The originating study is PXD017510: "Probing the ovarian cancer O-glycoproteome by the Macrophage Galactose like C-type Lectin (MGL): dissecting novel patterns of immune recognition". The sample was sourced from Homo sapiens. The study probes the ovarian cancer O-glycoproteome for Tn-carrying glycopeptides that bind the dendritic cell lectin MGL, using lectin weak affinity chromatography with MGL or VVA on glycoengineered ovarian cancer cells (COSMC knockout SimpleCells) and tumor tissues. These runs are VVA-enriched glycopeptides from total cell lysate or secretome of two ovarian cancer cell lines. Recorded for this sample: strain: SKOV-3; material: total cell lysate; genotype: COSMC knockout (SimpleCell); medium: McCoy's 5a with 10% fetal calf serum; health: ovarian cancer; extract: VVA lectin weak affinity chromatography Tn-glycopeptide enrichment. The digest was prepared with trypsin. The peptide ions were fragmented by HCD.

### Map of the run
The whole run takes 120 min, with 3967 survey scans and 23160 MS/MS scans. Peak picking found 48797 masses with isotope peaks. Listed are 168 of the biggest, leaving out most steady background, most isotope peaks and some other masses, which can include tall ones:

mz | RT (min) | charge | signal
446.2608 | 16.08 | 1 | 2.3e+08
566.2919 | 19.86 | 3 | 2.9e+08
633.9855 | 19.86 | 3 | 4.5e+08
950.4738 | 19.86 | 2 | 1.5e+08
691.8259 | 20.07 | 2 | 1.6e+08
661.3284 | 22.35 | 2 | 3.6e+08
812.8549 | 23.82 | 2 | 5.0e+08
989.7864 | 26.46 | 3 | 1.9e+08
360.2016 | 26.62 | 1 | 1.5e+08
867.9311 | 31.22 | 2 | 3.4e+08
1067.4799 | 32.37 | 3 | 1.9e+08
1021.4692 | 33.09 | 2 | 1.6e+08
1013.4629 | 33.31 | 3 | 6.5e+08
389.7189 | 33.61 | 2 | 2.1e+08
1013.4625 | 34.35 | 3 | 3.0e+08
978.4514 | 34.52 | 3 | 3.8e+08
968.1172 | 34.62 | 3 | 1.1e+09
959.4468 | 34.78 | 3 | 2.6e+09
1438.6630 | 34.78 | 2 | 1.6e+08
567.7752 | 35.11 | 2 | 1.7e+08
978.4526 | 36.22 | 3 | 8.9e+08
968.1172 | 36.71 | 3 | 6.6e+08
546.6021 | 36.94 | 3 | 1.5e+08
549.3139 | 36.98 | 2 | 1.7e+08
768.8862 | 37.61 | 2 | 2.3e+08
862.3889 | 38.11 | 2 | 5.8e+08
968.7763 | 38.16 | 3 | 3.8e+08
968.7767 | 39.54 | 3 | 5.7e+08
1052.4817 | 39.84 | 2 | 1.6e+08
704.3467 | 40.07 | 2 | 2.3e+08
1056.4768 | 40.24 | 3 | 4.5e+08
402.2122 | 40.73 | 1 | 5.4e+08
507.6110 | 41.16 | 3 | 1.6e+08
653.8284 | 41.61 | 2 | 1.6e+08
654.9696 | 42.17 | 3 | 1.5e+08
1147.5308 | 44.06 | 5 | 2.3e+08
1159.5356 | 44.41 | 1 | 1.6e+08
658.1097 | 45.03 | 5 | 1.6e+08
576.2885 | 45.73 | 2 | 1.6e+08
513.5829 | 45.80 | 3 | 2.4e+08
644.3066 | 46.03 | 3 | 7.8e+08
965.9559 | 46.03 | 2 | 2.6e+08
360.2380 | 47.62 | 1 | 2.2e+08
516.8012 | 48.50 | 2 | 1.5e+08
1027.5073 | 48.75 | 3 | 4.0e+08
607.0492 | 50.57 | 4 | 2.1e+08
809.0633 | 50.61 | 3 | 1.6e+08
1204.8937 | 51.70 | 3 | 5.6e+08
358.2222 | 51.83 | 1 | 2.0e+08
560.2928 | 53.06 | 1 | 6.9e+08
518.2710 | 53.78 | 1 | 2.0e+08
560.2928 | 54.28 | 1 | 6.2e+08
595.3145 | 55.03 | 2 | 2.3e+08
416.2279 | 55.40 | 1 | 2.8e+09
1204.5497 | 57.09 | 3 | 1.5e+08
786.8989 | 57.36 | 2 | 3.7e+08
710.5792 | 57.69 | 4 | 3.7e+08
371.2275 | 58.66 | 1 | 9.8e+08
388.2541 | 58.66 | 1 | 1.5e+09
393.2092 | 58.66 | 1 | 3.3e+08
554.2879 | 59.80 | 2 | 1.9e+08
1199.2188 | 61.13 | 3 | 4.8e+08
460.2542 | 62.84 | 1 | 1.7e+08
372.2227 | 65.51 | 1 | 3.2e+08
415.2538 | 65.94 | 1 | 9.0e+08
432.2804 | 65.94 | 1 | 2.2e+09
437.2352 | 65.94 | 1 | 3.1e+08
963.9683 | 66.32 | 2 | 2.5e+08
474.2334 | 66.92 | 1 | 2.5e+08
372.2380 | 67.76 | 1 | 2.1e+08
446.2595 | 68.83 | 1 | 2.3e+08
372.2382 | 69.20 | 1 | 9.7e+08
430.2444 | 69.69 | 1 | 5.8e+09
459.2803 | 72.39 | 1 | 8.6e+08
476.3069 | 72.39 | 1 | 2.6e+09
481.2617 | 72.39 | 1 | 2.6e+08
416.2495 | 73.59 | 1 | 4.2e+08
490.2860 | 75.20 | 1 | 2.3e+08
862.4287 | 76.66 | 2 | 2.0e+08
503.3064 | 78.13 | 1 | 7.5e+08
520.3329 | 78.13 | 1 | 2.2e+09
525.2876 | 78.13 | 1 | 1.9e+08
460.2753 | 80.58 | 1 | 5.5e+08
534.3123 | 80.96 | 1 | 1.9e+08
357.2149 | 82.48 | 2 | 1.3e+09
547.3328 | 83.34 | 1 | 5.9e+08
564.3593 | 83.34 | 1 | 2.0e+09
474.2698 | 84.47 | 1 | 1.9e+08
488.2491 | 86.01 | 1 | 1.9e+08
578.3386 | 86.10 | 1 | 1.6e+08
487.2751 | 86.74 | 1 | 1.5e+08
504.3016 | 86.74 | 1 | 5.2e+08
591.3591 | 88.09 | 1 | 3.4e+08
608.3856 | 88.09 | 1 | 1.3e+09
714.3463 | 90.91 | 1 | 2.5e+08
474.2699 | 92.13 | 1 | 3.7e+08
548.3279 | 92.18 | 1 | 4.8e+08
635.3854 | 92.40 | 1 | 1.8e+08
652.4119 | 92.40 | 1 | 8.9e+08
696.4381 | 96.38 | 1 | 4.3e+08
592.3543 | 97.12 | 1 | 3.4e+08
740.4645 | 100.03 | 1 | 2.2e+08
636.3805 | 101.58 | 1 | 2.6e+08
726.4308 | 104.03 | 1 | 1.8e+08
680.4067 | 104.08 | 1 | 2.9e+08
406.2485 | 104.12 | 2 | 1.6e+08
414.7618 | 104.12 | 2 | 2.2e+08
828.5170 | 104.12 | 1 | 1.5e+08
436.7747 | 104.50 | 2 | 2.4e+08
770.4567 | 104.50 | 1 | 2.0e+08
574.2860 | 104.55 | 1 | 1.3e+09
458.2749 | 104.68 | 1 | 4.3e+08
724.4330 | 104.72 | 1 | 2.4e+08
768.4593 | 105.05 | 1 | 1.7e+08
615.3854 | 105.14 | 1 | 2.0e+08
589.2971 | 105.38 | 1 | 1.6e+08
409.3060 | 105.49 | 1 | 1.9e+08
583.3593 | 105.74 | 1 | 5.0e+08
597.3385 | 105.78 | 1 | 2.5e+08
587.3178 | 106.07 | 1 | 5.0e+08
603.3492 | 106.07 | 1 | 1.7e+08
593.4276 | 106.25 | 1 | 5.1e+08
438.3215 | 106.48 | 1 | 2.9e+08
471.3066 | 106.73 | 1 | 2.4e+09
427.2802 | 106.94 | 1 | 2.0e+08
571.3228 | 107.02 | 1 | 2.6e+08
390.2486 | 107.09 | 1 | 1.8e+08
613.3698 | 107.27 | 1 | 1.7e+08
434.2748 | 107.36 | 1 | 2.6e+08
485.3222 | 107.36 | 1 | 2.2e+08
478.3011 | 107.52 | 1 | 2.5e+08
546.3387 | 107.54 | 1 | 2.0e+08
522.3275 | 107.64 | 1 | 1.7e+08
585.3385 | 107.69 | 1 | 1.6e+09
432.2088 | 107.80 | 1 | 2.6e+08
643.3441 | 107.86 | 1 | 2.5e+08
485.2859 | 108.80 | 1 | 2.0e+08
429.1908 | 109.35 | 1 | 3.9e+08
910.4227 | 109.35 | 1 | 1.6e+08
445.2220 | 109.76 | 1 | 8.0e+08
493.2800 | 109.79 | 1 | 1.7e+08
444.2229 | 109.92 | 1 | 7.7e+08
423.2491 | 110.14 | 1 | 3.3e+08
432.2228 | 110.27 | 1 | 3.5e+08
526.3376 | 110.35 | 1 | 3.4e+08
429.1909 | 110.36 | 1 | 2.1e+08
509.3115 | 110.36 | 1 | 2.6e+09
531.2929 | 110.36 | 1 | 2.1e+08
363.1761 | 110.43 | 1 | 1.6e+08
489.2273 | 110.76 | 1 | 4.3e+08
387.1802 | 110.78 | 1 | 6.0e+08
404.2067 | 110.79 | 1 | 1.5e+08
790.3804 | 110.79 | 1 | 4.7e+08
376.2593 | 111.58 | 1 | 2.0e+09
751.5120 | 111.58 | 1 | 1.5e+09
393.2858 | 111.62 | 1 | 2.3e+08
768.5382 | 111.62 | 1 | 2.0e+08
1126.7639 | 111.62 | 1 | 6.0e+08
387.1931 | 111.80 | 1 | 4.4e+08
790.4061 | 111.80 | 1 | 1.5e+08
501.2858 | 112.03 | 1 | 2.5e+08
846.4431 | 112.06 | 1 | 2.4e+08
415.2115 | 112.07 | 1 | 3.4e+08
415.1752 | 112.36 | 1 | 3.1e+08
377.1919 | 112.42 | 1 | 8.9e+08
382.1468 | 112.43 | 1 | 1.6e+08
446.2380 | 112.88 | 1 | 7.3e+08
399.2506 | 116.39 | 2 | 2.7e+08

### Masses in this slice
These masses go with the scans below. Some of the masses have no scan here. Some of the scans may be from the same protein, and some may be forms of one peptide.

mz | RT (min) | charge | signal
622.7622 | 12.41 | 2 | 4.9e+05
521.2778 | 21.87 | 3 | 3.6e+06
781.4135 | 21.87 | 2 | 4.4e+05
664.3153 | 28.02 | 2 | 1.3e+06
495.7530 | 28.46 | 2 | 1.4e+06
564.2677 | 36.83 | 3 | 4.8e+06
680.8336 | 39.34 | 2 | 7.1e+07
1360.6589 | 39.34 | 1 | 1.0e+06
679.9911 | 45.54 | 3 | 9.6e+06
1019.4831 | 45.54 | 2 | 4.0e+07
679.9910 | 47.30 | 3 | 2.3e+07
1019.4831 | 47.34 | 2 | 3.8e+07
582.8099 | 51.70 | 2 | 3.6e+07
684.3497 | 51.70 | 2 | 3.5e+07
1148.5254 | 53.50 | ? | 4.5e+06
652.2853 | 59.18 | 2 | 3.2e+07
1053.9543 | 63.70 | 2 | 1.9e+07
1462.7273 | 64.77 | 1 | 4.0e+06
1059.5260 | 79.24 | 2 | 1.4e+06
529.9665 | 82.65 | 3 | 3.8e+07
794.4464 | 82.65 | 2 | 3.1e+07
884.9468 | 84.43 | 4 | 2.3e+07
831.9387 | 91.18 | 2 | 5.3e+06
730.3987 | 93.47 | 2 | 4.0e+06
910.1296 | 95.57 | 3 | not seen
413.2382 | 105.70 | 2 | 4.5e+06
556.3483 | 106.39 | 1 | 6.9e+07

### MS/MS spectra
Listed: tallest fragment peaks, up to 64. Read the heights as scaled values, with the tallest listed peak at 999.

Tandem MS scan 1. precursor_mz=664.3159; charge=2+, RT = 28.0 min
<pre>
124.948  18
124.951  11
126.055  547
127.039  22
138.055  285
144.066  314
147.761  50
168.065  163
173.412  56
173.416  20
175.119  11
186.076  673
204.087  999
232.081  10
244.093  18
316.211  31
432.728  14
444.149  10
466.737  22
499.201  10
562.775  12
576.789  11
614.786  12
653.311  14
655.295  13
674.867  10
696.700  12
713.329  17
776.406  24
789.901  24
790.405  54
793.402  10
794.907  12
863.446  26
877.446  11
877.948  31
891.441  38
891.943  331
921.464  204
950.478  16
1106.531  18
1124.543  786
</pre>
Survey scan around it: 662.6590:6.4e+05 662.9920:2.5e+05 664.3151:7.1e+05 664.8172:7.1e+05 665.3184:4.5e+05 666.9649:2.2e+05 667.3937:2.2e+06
Rank 1: SS[+203.0794]SPLSST[+203.0794]R
Match probability: 10%
Other contenders: SS[+203.0794]SPLS[+203.0794]STR - 10%; SS[+203.0794]SPLSS[+203.0794]TR - 10%; something unlisted - 70%
The peaks do not settle the modification site.
Peak assignments (top candidate):
mz,ion
175.119,y1
653.311,y4
863.446,y6
950.478,y7
466.737,y7-H2O^2

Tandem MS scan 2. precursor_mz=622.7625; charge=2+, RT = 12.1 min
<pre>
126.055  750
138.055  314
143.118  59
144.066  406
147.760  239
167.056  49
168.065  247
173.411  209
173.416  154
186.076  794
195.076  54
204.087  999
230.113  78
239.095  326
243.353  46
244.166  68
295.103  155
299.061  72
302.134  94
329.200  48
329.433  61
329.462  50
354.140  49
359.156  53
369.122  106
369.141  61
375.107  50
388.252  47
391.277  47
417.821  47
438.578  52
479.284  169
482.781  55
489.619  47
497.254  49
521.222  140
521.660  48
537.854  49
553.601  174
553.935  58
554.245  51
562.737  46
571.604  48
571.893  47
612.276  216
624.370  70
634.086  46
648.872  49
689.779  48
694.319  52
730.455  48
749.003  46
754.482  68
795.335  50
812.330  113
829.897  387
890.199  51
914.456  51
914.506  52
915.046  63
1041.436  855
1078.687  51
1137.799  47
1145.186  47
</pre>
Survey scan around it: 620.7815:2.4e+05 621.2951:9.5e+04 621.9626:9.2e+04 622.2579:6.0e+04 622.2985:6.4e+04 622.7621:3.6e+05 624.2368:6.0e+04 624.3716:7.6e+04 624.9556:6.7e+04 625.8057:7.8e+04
Rank 1: T[+203.0794]QEEYEDK
Match probability: 90%
Other contenders: none
Peak assignments:
mz,ion
554.245,y4
812.330,y6
230.113,b2
359.156,b3
138.055,HexNAc fragment oxonium
144.066,HexNAc fragment oxonium
168.065,HexNAc-2H2O oxonium
186.076,HexNAc-H2O oxonium
204.087,HexNAc oxonium
521.222,Y0^2
1041.436,Y0

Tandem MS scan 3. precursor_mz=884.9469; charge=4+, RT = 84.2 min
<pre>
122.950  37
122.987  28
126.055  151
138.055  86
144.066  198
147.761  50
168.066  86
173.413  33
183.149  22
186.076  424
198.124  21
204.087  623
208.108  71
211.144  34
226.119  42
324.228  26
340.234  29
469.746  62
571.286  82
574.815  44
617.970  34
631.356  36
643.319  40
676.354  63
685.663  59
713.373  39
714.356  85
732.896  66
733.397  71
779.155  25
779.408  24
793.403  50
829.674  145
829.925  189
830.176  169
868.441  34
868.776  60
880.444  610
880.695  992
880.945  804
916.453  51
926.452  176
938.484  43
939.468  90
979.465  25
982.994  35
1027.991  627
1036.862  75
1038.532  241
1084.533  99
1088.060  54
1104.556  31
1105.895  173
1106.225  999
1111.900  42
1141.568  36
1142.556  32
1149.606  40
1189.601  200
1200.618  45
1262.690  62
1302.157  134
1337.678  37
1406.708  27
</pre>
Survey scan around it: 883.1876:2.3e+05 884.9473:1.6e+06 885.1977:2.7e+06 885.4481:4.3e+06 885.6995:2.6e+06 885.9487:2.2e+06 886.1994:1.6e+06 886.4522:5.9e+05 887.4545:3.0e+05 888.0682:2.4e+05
Rank 1: no peptide assigned

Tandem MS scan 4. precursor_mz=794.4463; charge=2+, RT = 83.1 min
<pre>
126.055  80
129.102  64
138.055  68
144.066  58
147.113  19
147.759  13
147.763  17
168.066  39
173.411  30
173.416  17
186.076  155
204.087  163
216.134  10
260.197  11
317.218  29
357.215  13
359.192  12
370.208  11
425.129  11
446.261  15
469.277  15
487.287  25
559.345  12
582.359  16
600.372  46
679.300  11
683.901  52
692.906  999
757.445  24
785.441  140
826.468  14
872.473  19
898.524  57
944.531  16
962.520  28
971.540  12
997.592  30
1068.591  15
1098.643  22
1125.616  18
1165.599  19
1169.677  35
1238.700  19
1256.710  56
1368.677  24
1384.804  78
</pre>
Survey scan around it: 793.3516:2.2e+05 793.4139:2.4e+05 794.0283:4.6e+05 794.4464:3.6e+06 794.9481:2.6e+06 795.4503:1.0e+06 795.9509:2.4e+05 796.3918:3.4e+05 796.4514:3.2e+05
Rank 1: KSATVIPEIEGIK with O-linked sugar of composition HexNAc1 (+203.079 Da) (unlocalised)
Match probability: 90%
Other contenders: none
Peak assignments:
mz,ion
147.113,y1
260.197,y2
317.218,y3
446.261,y4
559.345,y5
785.441,y7
898.524,y8
997.592,y9
1098.643,y10
1169.677,y11
1256.710,y12
216.134,b2
487.287,b5
600.372,b6
826.468,b8
1068.591,b10
1125.616,b11
1238.700,b12
129.102,y1-H2O
370.208,b4-H2O
469.277,b5-H2O
582.359,b6-H2O
138.055,HexNAc fragment oxonium
144.066,HexNAc fragment oxonium
168.066,HexNAc-2H2O oxonium
186.076,HexNAc-H2O oxonium
204.087,HexNAc oxonium
692.906,Y0^2
1384.804,Y0
359.192,internal-SATV

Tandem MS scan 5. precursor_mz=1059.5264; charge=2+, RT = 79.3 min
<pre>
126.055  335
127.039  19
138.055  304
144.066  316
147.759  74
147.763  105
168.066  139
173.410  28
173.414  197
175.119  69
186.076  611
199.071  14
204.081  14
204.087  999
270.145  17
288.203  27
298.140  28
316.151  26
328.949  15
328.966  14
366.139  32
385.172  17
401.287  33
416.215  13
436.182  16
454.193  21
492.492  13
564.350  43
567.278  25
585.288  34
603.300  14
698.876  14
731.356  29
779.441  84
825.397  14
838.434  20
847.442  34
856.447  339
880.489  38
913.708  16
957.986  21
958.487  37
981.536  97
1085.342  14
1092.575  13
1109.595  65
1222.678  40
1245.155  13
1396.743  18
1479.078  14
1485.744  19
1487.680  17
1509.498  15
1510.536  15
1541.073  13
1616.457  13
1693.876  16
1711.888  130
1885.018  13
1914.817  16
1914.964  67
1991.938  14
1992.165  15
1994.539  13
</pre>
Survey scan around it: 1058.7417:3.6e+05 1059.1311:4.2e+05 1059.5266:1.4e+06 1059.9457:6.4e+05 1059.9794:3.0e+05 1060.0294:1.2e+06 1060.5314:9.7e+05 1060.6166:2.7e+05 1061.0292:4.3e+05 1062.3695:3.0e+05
Rank 1: unidentified

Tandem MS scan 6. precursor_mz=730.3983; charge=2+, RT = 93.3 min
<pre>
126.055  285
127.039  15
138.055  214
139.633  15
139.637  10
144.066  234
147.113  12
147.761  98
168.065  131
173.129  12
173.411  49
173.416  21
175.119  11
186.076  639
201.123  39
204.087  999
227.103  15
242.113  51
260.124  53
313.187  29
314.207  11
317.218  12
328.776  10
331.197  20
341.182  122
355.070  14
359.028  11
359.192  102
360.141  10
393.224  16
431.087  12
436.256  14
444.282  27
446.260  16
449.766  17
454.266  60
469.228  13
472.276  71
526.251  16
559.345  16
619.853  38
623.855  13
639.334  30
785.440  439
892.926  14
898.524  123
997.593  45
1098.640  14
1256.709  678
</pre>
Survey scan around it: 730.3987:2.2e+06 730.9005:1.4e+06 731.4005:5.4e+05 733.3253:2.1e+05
Rank 1: SATVIPEIEGIK plus O-linked sugar of composition HexNAc1 (+203.079 Da), site not determined
Match probability: 90%
Other contenders: none
Peak assignments:
mz,ion
147.113,y1
317.218,y3
446.260,y4
559.345,y5
785.440,y7
393.224,y7^2
898.524,y8
449.766,y8^2
997.593,y9
1098.640,y10
260.124,b3
359.192,b4
472.276,b5
242.113,b3-H2O
341.182,b4-H2O
454.266,b5-H2O
331.197,a4
444.282,a5
138.055,HexNAc fragment oxonium
144.066,HexNAc fragment oxonium
168.065,HexNAc-2H2O oxonium
186.076,HexNAc-H2O oxonium
204.087,HexNAc oxonium
1256.709,Y0
173.129,internal-TV-CO
201.123,internal-TV
227.103,internal-PE
314.207,internal-TVI
469.228,internal-PEIE
526.251,internal-PEIEG
639.334,internal-PEIEGI

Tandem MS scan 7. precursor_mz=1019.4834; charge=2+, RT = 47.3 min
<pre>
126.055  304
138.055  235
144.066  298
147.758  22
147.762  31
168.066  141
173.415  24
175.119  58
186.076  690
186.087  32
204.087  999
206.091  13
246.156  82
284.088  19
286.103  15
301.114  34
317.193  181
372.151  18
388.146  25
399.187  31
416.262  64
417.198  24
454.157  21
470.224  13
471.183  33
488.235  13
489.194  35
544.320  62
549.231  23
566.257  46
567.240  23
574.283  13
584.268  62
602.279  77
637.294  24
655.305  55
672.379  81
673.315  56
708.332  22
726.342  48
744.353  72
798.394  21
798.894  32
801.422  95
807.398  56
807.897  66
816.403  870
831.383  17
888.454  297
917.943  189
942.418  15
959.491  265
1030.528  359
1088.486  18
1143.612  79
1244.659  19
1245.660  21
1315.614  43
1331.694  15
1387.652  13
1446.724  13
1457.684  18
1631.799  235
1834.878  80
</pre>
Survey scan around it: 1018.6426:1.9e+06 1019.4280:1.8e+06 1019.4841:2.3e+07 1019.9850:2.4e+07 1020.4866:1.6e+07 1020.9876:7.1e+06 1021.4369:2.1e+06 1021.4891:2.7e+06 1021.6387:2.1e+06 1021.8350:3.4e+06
Rank 1: GQDSTIAASEQQVAAR with O-linked sugar of composition HexNAc2 (+406.159 Da); the site is not settled
Match probability: 90%
Other contenders: none
Peak assignments:
mz,ion
175.119,y1
246.156,y2
317.193,y3
416.262,y4
544.320,y5
672.379,y6
801.422,y7
888.454,y8
959.491,y9
1030.528,y10
1143.612,y11
1244.659,y12
1331.694,y13
1446.724,y14
186.087,b2
301.114,b3
388.146,b4
489.194,b5
602.279,b6
673.315,b7
744.353,b8
831.383,b9
1088.486,b11
1315.614,b13
1457.684,b15
284.088,b3-NH3
471.183,b5-H2O
584.268,b6-H2O
655.305,b7-H2O
726.342,b8-H2O
942.418,b10-H2O
574.283,a6
138.055,HexNAc fragment oxonium
144.066,HexNAc fragment oxonium
168.066,HexNAc-2H2O oxonium
186.076,HexNAc-H2O oxonium
204.087,HexNAc oxonium
816.403,Y0^2
917.943,Y1^2
1631.799,Y0
1834.878,Y1
417.198,internal-DSTI
1245.660,y12 isotope

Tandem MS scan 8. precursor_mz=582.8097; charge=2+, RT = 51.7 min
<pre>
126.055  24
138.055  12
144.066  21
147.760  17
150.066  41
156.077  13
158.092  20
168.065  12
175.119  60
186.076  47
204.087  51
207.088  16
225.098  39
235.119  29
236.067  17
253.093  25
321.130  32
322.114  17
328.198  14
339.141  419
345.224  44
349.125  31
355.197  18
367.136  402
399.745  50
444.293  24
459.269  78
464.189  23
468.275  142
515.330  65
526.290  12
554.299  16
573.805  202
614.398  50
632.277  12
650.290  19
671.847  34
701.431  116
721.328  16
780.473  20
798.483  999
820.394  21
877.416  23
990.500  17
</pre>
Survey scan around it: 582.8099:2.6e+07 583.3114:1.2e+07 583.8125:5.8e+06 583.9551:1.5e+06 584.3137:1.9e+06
Rank 1: GGDHPSVAVGIR
Match probability: 99%
Other contenders: none
Peak assignments:
mz,ion
175.119,y1
345.224,y3
444.293,y4
515.330,y5
614.398,y6
701.431,y7
798.483,y8
399.745,y8^2
468.275,y9^2
554.299,y11^2
367.136,b4
464.189,b5
650.290,b7
721.328,b8
820.394,b9
877.416,b10
990.500,b11
158.092,y1-NH3
328.198,y3-NH3
780.473,y8-H2O
459.269,y9-H2O^2
349.125,b4-H2O
632.277,b7-H2O
339.141,a4
573.805,precursor-H2O^2
225.098,internal-DH-CO
235.119,internal-HP
253.093,internal-DH
355.197,internal-PSVA

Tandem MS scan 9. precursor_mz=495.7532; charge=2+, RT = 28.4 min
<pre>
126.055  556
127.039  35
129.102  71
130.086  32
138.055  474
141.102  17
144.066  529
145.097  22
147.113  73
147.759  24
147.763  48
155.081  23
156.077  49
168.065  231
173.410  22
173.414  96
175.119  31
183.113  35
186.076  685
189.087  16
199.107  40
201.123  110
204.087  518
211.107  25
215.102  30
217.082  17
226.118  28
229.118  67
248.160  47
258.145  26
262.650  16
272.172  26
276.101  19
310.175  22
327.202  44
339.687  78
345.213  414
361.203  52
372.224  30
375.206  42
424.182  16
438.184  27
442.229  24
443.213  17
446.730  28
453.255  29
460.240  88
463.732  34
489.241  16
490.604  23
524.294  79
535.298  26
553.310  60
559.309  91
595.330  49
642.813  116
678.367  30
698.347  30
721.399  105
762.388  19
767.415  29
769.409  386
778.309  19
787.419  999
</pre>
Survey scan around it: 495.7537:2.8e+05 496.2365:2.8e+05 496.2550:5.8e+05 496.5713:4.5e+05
Rank 1: EVVDPT[+203.0794]K
Match probability: 90%
Other contenders: none
Peak assignments:
mz,ion
147.113,y1
248.160,y2
345.213,y3
460.240,y4
559.309,y5
229.118,b2
443.213,b4
129.102,y1-H2O
130.086,y1-NH3
327.202,y3-H2O
442.229,y4-H2O
211.107,b2-H2O
310.175,b3-H2O
201.123,a2
138.055,HexNAc fragment oxonium
144.066,HexNAc fragment oxonium
168.065,HexNAc-2H2O oxonium
186.076,HexNAc-H2O oxonium
204.087,HexNAc oxonium
787.419,Y0
199.107,internal-PT
215.102,internal-VD

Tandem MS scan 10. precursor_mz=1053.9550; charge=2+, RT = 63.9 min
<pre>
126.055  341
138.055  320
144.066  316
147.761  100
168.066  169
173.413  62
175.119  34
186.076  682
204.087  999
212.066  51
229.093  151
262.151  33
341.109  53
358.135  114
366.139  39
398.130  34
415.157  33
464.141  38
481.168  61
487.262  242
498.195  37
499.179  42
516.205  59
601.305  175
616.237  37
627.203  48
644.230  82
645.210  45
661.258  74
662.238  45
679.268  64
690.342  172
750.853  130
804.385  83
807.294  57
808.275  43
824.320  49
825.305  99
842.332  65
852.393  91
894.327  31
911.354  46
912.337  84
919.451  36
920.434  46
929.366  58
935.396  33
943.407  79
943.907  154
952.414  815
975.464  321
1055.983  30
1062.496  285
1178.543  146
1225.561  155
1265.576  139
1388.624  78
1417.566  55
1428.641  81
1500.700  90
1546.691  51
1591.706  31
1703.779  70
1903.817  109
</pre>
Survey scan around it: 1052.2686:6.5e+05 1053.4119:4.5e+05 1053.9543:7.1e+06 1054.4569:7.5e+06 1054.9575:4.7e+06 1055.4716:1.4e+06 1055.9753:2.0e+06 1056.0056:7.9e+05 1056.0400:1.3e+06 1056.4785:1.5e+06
Rank 1: NNEGTYYSPN[+203.0794]YNPQSR
Match probability: 45%
Other contenders: NNEGTYYSPNYN[+203.0794]PQSR - 25%; NNEGTYYSPNYNPQS[+203.0794]R - 10%; something unlisted - 20%
The peaks do not settle the modification site.
Peak assignments (top candidate):
mz,ion
175.119,y1
262.151,y2
487.262,y4
601.305,y5
1178.543,y8
1265.576,y9
1428.641,y10
1591.706,y11
229.093,b2
358.135,b3
415.157,b4
516.205,b5
679.268,b6
842.332,b7
929.366,b8
212.066,b2-NH3
341.109,b3-NH3
398.130,b4-NH3
498.195,b5-H2O
499.179,b5-NH3
661.258,b6-H2O
662.238,b6-NH3
824.320,b7-H2O
825.305,b7-NH3
911.354,b8-H2O
912.337,b8-NH3

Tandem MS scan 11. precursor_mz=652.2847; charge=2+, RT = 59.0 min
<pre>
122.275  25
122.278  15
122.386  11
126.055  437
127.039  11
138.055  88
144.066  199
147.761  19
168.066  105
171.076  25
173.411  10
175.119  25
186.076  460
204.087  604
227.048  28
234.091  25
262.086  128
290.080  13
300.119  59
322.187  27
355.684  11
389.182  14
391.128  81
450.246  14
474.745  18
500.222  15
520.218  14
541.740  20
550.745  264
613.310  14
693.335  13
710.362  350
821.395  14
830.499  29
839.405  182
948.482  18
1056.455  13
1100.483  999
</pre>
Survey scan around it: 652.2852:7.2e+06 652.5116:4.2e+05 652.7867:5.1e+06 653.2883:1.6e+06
Rank 1: T[+203.0794]C[+57.0215]EPYQFR
Match probability: 90%
Other contenders: none
Peak assignments:
mz,ion
175.119,y1
322.187,y2
450.246,y3
613.310,y4
710.362,y5
355.684,y5^2
839.405,y6
500.222,y7^2
262.086,b2
391.128,b3
693.335,y5-NH3
821.395,y6-H2O
234.091,a2
138.055,HexNAc fragment oxonium
144.066,HexNAc fragment oxonium
168.066,HexNAc-2H2O oxonium
186.076,HexNAc-H2O oxonium
204.087,HexNAc oxonium
550.745,Y0^2
1100.483,Y0
290.080,internal-C[+57.0215]E
389.182,internal-PYQ

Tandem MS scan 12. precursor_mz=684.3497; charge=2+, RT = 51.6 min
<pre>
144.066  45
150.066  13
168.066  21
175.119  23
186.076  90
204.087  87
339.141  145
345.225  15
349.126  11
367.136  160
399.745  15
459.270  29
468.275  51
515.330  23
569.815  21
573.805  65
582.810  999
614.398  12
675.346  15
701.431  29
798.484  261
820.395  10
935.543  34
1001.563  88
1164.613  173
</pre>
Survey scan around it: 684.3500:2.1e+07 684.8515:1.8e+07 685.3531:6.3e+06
Rank 1: not identified

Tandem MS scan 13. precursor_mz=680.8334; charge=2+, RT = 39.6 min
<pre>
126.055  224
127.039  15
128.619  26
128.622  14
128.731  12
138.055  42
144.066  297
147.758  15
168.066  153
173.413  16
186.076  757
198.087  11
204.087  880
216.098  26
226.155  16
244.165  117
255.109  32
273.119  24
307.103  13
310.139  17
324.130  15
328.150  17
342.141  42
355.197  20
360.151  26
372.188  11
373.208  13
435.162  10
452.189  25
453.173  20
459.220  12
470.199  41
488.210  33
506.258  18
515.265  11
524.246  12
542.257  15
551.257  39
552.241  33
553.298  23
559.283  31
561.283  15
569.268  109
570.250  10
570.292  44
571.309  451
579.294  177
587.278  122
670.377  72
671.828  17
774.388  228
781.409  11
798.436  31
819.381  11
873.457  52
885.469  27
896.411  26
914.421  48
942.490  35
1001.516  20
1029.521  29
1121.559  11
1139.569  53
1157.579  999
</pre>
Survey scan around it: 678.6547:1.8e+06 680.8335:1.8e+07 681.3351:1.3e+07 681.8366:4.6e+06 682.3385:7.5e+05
Rank 1: AGSGSQVPT[+203.0794]EPK
Match probability: 90%
Other contenders: none
Peak assignments:
mz,ion
244.165,y2
373.208,y3
774.388,y5
873.457,y6
1001.516,y7
216.098,b3
273.119,b4
360.151,b5
488.210,b6
587.278,b7
226.155,y2-H2O
355.197,y3-H2O
198.087,b3-H2O
255.109,b4-H2O
342.141,b5-H2O
470.199,b6-H2O
569.268,b7-H2O
570.250,b7-NH3
559.283,a7
671.828,precursor-H2O^2

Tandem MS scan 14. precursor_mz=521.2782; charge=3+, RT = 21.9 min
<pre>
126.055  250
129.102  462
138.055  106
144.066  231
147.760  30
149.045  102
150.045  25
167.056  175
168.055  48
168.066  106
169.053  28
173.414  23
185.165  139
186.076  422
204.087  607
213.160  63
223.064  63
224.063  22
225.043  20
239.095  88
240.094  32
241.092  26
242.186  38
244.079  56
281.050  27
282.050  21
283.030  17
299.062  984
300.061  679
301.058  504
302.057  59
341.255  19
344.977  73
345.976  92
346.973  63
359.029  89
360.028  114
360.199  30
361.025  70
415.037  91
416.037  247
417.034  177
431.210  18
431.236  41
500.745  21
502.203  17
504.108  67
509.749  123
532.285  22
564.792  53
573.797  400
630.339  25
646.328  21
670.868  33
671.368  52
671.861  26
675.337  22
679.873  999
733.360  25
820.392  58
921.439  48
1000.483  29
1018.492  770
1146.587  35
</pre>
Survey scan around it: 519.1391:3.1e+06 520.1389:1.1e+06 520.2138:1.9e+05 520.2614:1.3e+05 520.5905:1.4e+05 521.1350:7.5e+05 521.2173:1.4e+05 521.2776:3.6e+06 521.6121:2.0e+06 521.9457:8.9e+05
Rank 1: VIKPTSSNTAQGR plus O-linked sugar of composition HexNAc1 (+203.079 Da), site not determined
Match probability: 90%
Other contenders: none
Peak assignments:
mz,ion
360.199,y3
431.236,y4
532.285,y5
646.328,y6
733.360,y7
820.392,y8
921.439,y9
1018.492,y10
509.749,y10^2
1146.587,y11
573.797,y11^2
630.339,y12^2
213.160,b2
341.255,b3
1000.483,y10-H2O
500.745,y10-H2O^2
564.792,y11-H2O^2
185.165,a2
138.055,HexNAc fragment oxonium
144.066,HexNAc fragment oxonium
168.066,HexNAc-2H2O oxonium
186.076,HexNAc-H2O oxonium
204.087,HexNAc oxonium
679.873,Y0^2
242.186,internal-IK

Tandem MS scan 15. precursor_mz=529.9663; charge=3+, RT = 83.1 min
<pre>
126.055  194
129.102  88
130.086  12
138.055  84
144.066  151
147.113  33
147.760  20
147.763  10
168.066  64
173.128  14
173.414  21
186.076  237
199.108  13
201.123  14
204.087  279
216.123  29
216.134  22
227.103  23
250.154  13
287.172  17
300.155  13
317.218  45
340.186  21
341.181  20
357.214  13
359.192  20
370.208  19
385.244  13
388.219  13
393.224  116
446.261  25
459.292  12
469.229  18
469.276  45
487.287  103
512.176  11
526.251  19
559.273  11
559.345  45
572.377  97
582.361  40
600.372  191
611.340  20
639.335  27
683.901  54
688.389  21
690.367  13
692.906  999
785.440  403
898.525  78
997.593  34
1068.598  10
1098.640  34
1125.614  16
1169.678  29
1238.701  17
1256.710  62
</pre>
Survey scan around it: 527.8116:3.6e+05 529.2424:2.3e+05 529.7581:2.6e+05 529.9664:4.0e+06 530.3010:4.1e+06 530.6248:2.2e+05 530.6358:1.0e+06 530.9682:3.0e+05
Rank 1: KSATVIPEIEGIK with O-linked sugar of composition HexNAc1 (+203.079 Da); the site is not settled
Match probability: 90%
Other contenders: none
Peak assignments:
mz,ion
147.113,y1
317.218,y3
446.261,y4
559.345,y5
688.389,y6
785.440,y7
393.224,y7^2
898.525,y8
997.593,y9
1098.640,y10
1169.678,y11
1256.710,y12
216.134,b2
287.172,b3
388.219,b4
487.287,b5
600.372,b6
1068.598,b10
1125.614,b11
1238.701,b12
129.102,y1-H2O
130.086,y1-NH3
199.108,b2-NH3
370.208,b4-H2O
469.276,b5-H2O
582.361,b6-H2O
611.340,b12-NH3^2
459.292,a5
572.377,a6
138.055,HexNAc fragment oxonium
144.066,HexNAc fragment oxonium
168.066,HexNAc-2H2O oxonium
186.076,HexNAc-H2O oxonium
204.087,HexNAc oxonium
692.906,Y0^2
173.128,internal-TV-CO
201.123,internal-TV
227.103,internal-PE
300.155,internal-IEG
340.186,internal-IPE
359.192,internal-SATV
385.244,internal-ATVI
469.229,internal-PEIE
526.251,internal-PEIEG
639.335,internal-PEIEGI

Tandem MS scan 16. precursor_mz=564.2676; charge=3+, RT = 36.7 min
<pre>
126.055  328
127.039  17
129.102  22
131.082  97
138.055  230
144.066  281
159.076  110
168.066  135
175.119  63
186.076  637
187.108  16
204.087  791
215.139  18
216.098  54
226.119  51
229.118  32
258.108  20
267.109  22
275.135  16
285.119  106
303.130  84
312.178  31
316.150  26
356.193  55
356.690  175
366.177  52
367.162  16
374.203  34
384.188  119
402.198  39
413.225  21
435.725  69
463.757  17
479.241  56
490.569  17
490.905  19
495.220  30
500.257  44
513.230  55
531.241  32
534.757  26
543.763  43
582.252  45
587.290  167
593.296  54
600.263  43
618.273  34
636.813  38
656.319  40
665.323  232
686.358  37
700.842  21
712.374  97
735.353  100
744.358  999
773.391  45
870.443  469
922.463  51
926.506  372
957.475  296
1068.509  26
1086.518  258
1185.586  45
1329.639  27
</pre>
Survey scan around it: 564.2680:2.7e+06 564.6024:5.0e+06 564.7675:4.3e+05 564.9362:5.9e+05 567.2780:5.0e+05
Rank 1: SAGSVESPSVSSTHR, carrying O-linked sugar of composition HexNAc1 (+203.079 Da) at an undetermined site
Match probability: 90%
Other contenders: none
Peak assignments:
mz,ion
175.119,y1
312.178,y2
413.225,y3
500.257,y4
587.290,y5
686.358,y6
773.391,y7
870.443,y8
435.725,y8^2
957.475,y9
479.241,y9^2
1086.518,y10
543.763,y10^2
1185.586,y11
593.296,y11^2
636.813,y12^2
1329.639,y13
665.323,y13^2
700.842,y14^2
159.076,b2
216.098,b3
303.130,b4
402.198,b5
531.241,b6
618.273,b7
1068.509,y10-H2O
534.757,y10-H2O^2
656.319,y13-H2O^2
285.119,b4-H2O
384.188,b5-H2O
513.230,b6-H2O
600.263,b7-H2O
131.082,a2
275.135,a4
374.203,a5
138.055,HexNAc fragment oxonium
144.066,HexNAc fragment oxonium
168.066,HexNAc-2H2O oxonium
186.076,HexNAc-H2O oxonium
204.087,HexNAc oxonium
744.358,Y0^2
187.108,internal-SV
229.118,internal-VE
316.150,internal-SVE

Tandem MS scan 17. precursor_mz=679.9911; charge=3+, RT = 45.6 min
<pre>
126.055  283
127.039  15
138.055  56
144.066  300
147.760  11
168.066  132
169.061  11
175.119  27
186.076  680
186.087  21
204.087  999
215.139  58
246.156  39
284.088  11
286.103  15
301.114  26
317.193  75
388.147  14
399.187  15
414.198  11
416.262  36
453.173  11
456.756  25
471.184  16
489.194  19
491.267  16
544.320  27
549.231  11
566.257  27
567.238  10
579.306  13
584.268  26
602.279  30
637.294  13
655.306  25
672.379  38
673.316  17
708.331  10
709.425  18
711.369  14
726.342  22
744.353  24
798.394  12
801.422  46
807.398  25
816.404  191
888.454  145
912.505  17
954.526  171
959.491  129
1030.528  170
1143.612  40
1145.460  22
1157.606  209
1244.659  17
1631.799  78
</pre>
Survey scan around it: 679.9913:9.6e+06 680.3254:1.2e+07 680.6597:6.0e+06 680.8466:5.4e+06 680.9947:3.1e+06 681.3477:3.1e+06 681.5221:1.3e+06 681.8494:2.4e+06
Rank 1: GQDSTIAASEQQVAAR with O-linked sugar of composition HexNAc2 (+406.159 Da) (unlocalised)
Match probability: 90%
Other contenders: none
Peak assignments:
mz,ion
175.119,y1
246.156,y2
317.193,y3
416.262,y4
544.320,y5
672.379,y6
801.422,y7
888.454,y8
959.491,y9
1030.528,y10
1143.612,y11
1244.659,y12
186.087,b2
301.114,b3
388.147,b4
489.194,b5
602.279,b6
673.316,b7
744.353,b8
169.061,b2-NH3
284.088,b3-NH3
471.184,b5-H2O
584.268,b6-H2O
655.306,b7-H2O
726.342,b8-H2O
138.055,HexNAc fragment oxonium
144.066,HexNAc fragment oxonium
168.066,HexNAc-2H2O oxonium
186.076,HexNAc-H2O oxonium
204.087,HexNAc oxonium
816.404,Y0^2
1631.799,Y0
215.139,internal-TI

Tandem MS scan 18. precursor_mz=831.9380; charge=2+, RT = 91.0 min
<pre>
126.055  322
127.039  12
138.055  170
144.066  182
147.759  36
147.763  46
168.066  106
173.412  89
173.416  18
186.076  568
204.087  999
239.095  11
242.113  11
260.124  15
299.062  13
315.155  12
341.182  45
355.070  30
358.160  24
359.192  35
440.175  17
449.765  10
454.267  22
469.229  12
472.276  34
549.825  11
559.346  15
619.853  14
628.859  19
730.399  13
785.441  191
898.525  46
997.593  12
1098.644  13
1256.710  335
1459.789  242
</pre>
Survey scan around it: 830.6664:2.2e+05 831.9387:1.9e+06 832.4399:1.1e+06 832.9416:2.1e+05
Rank 1: SATVIPEIEGIK, carrying O-linked sugar of composition HexNAc2 (+406.159 Da) at an undetermined site
Match probability: 90%
Other contenders: none
Peak assignments:
mz,ion
559.346,y5
785.441,y7
898.525,y8
449.765,y8^2
997.593,y9
1098.644,y10
549.825,y10^2
260.124,b3
359.192,b4
472.276,b5
242.113,b3-H2O
341.182,b4-H2O
454.267,b5-H2O
138.055,HexNAc fragment oxonium
144.066,HexNAc fragment oxonium
168.066,HexNAc-2H2O oxonium
186.076,HexNAc-H2O oxonium
204.087,HexNAc oxonium
628.859,Y0^2
730.399,Y1^2
1256.710,Y0
1459.789,Y1
469.229,internal-PEIE

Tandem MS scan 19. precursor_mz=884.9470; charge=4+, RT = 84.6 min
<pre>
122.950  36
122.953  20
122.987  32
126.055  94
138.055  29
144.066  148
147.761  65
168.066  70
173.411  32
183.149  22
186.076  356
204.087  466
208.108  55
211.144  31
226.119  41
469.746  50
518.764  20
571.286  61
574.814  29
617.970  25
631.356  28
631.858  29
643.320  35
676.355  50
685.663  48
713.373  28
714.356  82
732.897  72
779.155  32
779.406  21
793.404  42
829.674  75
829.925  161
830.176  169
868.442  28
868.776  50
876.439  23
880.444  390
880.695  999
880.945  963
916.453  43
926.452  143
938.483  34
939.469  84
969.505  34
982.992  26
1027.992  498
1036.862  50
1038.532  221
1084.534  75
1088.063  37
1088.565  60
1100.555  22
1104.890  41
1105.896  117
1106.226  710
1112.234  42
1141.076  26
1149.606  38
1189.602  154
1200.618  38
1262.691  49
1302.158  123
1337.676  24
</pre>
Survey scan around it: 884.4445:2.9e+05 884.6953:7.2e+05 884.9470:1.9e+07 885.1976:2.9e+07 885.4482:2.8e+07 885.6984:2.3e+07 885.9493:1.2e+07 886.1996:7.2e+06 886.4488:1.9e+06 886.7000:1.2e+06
Rank 1: QPPVT[+203.0794]HAPQPLLPGS[+203.0794]VRPLPC[+57.0215]GPQEAAC[+57.0215]R
Match probability: 35%
Other contenders: something unlisted - 65%
Peak assignments:
mz,ion
1027.992,y17^2
685.663,y17^3
1084.534,y18^2
1141.076,y19^2
1189.602,y20^2
793.404,y20^3
1302.158,y22^2
868.442,y22^3
1337.676,y23^2
226.119,b2
208.108,b2-H2O
916.453,b7-H2O
571.286,b9-H2O^2
676.355,b11-H2O^2
732.897,b12-H2O^2
880.444,precursor-H2O^4
880.695,precursor-NH3^4
868.776,y22^3 isotope
880.945,precursor-NH3^4 isotope

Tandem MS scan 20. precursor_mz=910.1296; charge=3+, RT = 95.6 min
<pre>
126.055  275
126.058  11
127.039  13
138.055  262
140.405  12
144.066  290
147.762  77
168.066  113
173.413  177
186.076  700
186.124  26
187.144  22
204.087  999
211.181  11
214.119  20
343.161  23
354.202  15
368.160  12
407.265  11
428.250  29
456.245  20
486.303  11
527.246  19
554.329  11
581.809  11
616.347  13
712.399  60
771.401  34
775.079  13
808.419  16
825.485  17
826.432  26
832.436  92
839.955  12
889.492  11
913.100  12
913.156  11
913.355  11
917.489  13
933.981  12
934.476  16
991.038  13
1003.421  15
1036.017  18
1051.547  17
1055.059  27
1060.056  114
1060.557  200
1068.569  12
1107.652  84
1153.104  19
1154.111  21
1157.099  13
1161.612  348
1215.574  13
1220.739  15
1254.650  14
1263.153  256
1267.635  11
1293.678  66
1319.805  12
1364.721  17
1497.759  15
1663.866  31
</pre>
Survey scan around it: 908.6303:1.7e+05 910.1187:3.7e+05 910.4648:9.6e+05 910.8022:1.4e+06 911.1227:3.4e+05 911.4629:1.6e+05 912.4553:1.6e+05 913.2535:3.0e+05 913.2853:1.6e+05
Rank 1: NVETTVDEDVLPGKLPETPLR, carrying O-linked sugar of composition HexNAc2 (+406.159 Da) at an undetermined site
Match probability: 90%
Other contenders: none
Peak assignments:
mz,ion
486.303,y4
712.399,y6
825.485,y7
1107.652,y10
554.329,y10^2
1220.739,y11
1319.805,y12
839.955,y15^2
889.492,y16^2
1055.059,y19^2
214.119,b2
343.161,b3
1003.421,b9
1215.574,b11
527.246,b5-H2O
186.124,a2
138.055,HexNAc fragment oxonium
144.066,HexNAc fragment oxonium
168.066,HexNAc-2H2O oxonium
186.076,HexNAc-H2O oxonium
204.087,HexNAc oxonium
1161.612,Y0^2
1263.153,Y1^2

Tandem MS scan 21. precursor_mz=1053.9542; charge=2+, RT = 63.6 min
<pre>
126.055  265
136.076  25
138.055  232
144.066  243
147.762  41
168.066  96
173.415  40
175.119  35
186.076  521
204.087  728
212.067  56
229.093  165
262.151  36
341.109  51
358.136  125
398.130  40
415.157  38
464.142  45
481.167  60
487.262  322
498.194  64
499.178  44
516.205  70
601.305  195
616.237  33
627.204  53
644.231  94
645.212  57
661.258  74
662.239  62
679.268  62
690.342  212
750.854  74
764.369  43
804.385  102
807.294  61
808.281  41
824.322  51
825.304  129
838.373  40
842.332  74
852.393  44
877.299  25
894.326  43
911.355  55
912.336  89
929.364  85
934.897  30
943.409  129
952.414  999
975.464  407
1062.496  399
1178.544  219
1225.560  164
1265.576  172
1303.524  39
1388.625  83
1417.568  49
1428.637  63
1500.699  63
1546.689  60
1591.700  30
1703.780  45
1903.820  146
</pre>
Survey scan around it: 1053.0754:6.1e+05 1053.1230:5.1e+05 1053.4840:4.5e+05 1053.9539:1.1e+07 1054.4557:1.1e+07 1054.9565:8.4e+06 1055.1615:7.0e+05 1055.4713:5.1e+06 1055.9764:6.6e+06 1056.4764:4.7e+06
Rank 1: NNEGTYYSPN[+203.0794]YNPQSR
Match probability: 80%
Other contenders: something unlisted - 20%
Peak assignments:
mz,ion
175.119,y1
262.151,y2
487.262,y4
601.305,y5
764.369,y6
1178.544,y8
1265.576,y9
1428.637,y10
1591.700,y11
229.093,b2
358.136,b3
415.157,b4
516.205,b5
679.268,b6
842.332,b7
929.364,b8
838.373,y12-NH3^2
212.067,b2-NH3
341.109,b3-NH3
398.130,b4-NH3
498.194,b5-H2O
499.178,b5-NH3
661.258,b6-H2O
662.239,b6-NH3
824.322,b7-H2O
825.304,b7-NH3
911.355,b8-H2O
912.336,b8-NH3
136.076,imm Y

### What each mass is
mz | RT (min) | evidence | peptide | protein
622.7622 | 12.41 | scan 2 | T[+203.0794]QEEYEDK | VCAN
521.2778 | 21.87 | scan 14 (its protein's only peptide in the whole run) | VIKPTSSNTAQGR and O-linked sugar of composition HexNAc1 (+203.079 Da), position not fixed by the fragments | SPOCK1 (rests on one peptide)
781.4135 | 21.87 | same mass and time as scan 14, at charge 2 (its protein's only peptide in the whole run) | VIKPTSSNTAQGR, carrying O-linked sugar of composition HexNAc1 (+203.079 Da) at an undetermined site | SPOCK1 (rests on one peptide)
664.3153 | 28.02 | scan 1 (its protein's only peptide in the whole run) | SS[+203.0794]SPLSST[+203.0794]R (only a guess) | ENDOD1, if the peptide is right (rests on one peptide)
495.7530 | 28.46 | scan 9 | EVVDPT[+203.0794]K | AHSG of Bos taurus, a contaminant
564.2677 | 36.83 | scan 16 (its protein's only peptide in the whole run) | SAGSVESPSVSSTHR with O-linked sugar of composition HexNAc1 (+203.079 Da); the site is not settled | IGFBP3 (rests on one peptide)
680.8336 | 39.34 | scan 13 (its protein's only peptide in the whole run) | AGSGSQVPT[+203.0794]EPK | SDC4 (rests on one peptide)
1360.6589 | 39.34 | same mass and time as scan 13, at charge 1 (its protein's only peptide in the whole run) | AGSGSQVPT[+203.0794]EPK | SDC4 (rests on one peptide)
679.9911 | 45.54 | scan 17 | GQDSTIAASEQQVAAR with O-linked sugar of composition HexNAc2 (+406.159 Da) (unlocalised) | VCAN
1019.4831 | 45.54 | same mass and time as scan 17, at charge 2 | GQDSTIAASEQQVAAR with O-linked sugar of composition HexNAc2 (+406.159 Da) (unlocalised) | VCAN
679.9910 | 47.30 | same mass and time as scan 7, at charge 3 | GQDSTIAASEQQVAAR and O-linked sugar of composition HexNAc2 (+406.159 Da), position not fixed by the fragments | VCAN
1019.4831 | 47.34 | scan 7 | GQDSTIAASEQQVAAR plus O-linked sugar of composition HexNAc2 (+406.159 Da), site not determined | VCAN
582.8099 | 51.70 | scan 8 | GGDHPSVAVGIR | MGAT2
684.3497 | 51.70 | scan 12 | no label | -
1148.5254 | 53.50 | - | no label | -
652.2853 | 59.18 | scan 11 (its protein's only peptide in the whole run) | T[+203.0794]C[+57.0215]EPYQFR | LRP1 (rests on one peptide)
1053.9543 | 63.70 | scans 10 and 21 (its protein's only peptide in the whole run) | NNEGTYYSPN[+203.0794]YNPQSR (uncertain) | CP, if the peptide is right (rests on one peptide)
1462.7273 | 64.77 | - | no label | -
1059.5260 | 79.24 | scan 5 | no label | -
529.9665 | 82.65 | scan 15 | KSATVIPEIEGIK with O-linked sugar of composition HexNAc1 (+203.079 Da); the site is not settled | VCAN
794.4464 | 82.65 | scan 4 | KSATVIPEIEGIK with O-linked sugar of composition HexNAc1 (+203.079 Da) (unlocalised) | VCAN
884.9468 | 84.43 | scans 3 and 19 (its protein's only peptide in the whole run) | QPPVT[+203.0794]HAPQPLLPGS[+203.0794]VRPLPC[+57.0215]GPQEAAC[+57.0215]R (only a guess) | HSPG2, if the peptide is right (rests on one peptide)
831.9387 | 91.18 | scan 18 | SATVIPEIEGIK + O-linked sugar of composition HexNAc2 (+406.159 Da) (site open) | VCAN
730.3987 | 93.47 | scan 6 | SATVIPEIEGIK and O-linked sugar of composition HexNAc1 (+203.079 Da), position not fixed by the fragments | VCAN
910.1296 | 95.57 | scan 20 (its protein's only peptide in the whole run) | NVETTVDEDVLPGKLPETPLR with O-linked sugar of composition HexNAc2 (+406.159 Da); the site is not settled | GINM1 (rests on one peptide)
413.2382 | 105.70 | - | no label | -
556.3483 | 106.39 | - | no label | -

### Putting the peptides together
- Scans 2, 4, 6, 7, 15, 17 and 18: 4 peptides of Versican core protein (VCAN, P13611). These scans cover residues 2698-2710, 2747-2754 and 3021-3036 of its 3396 residues.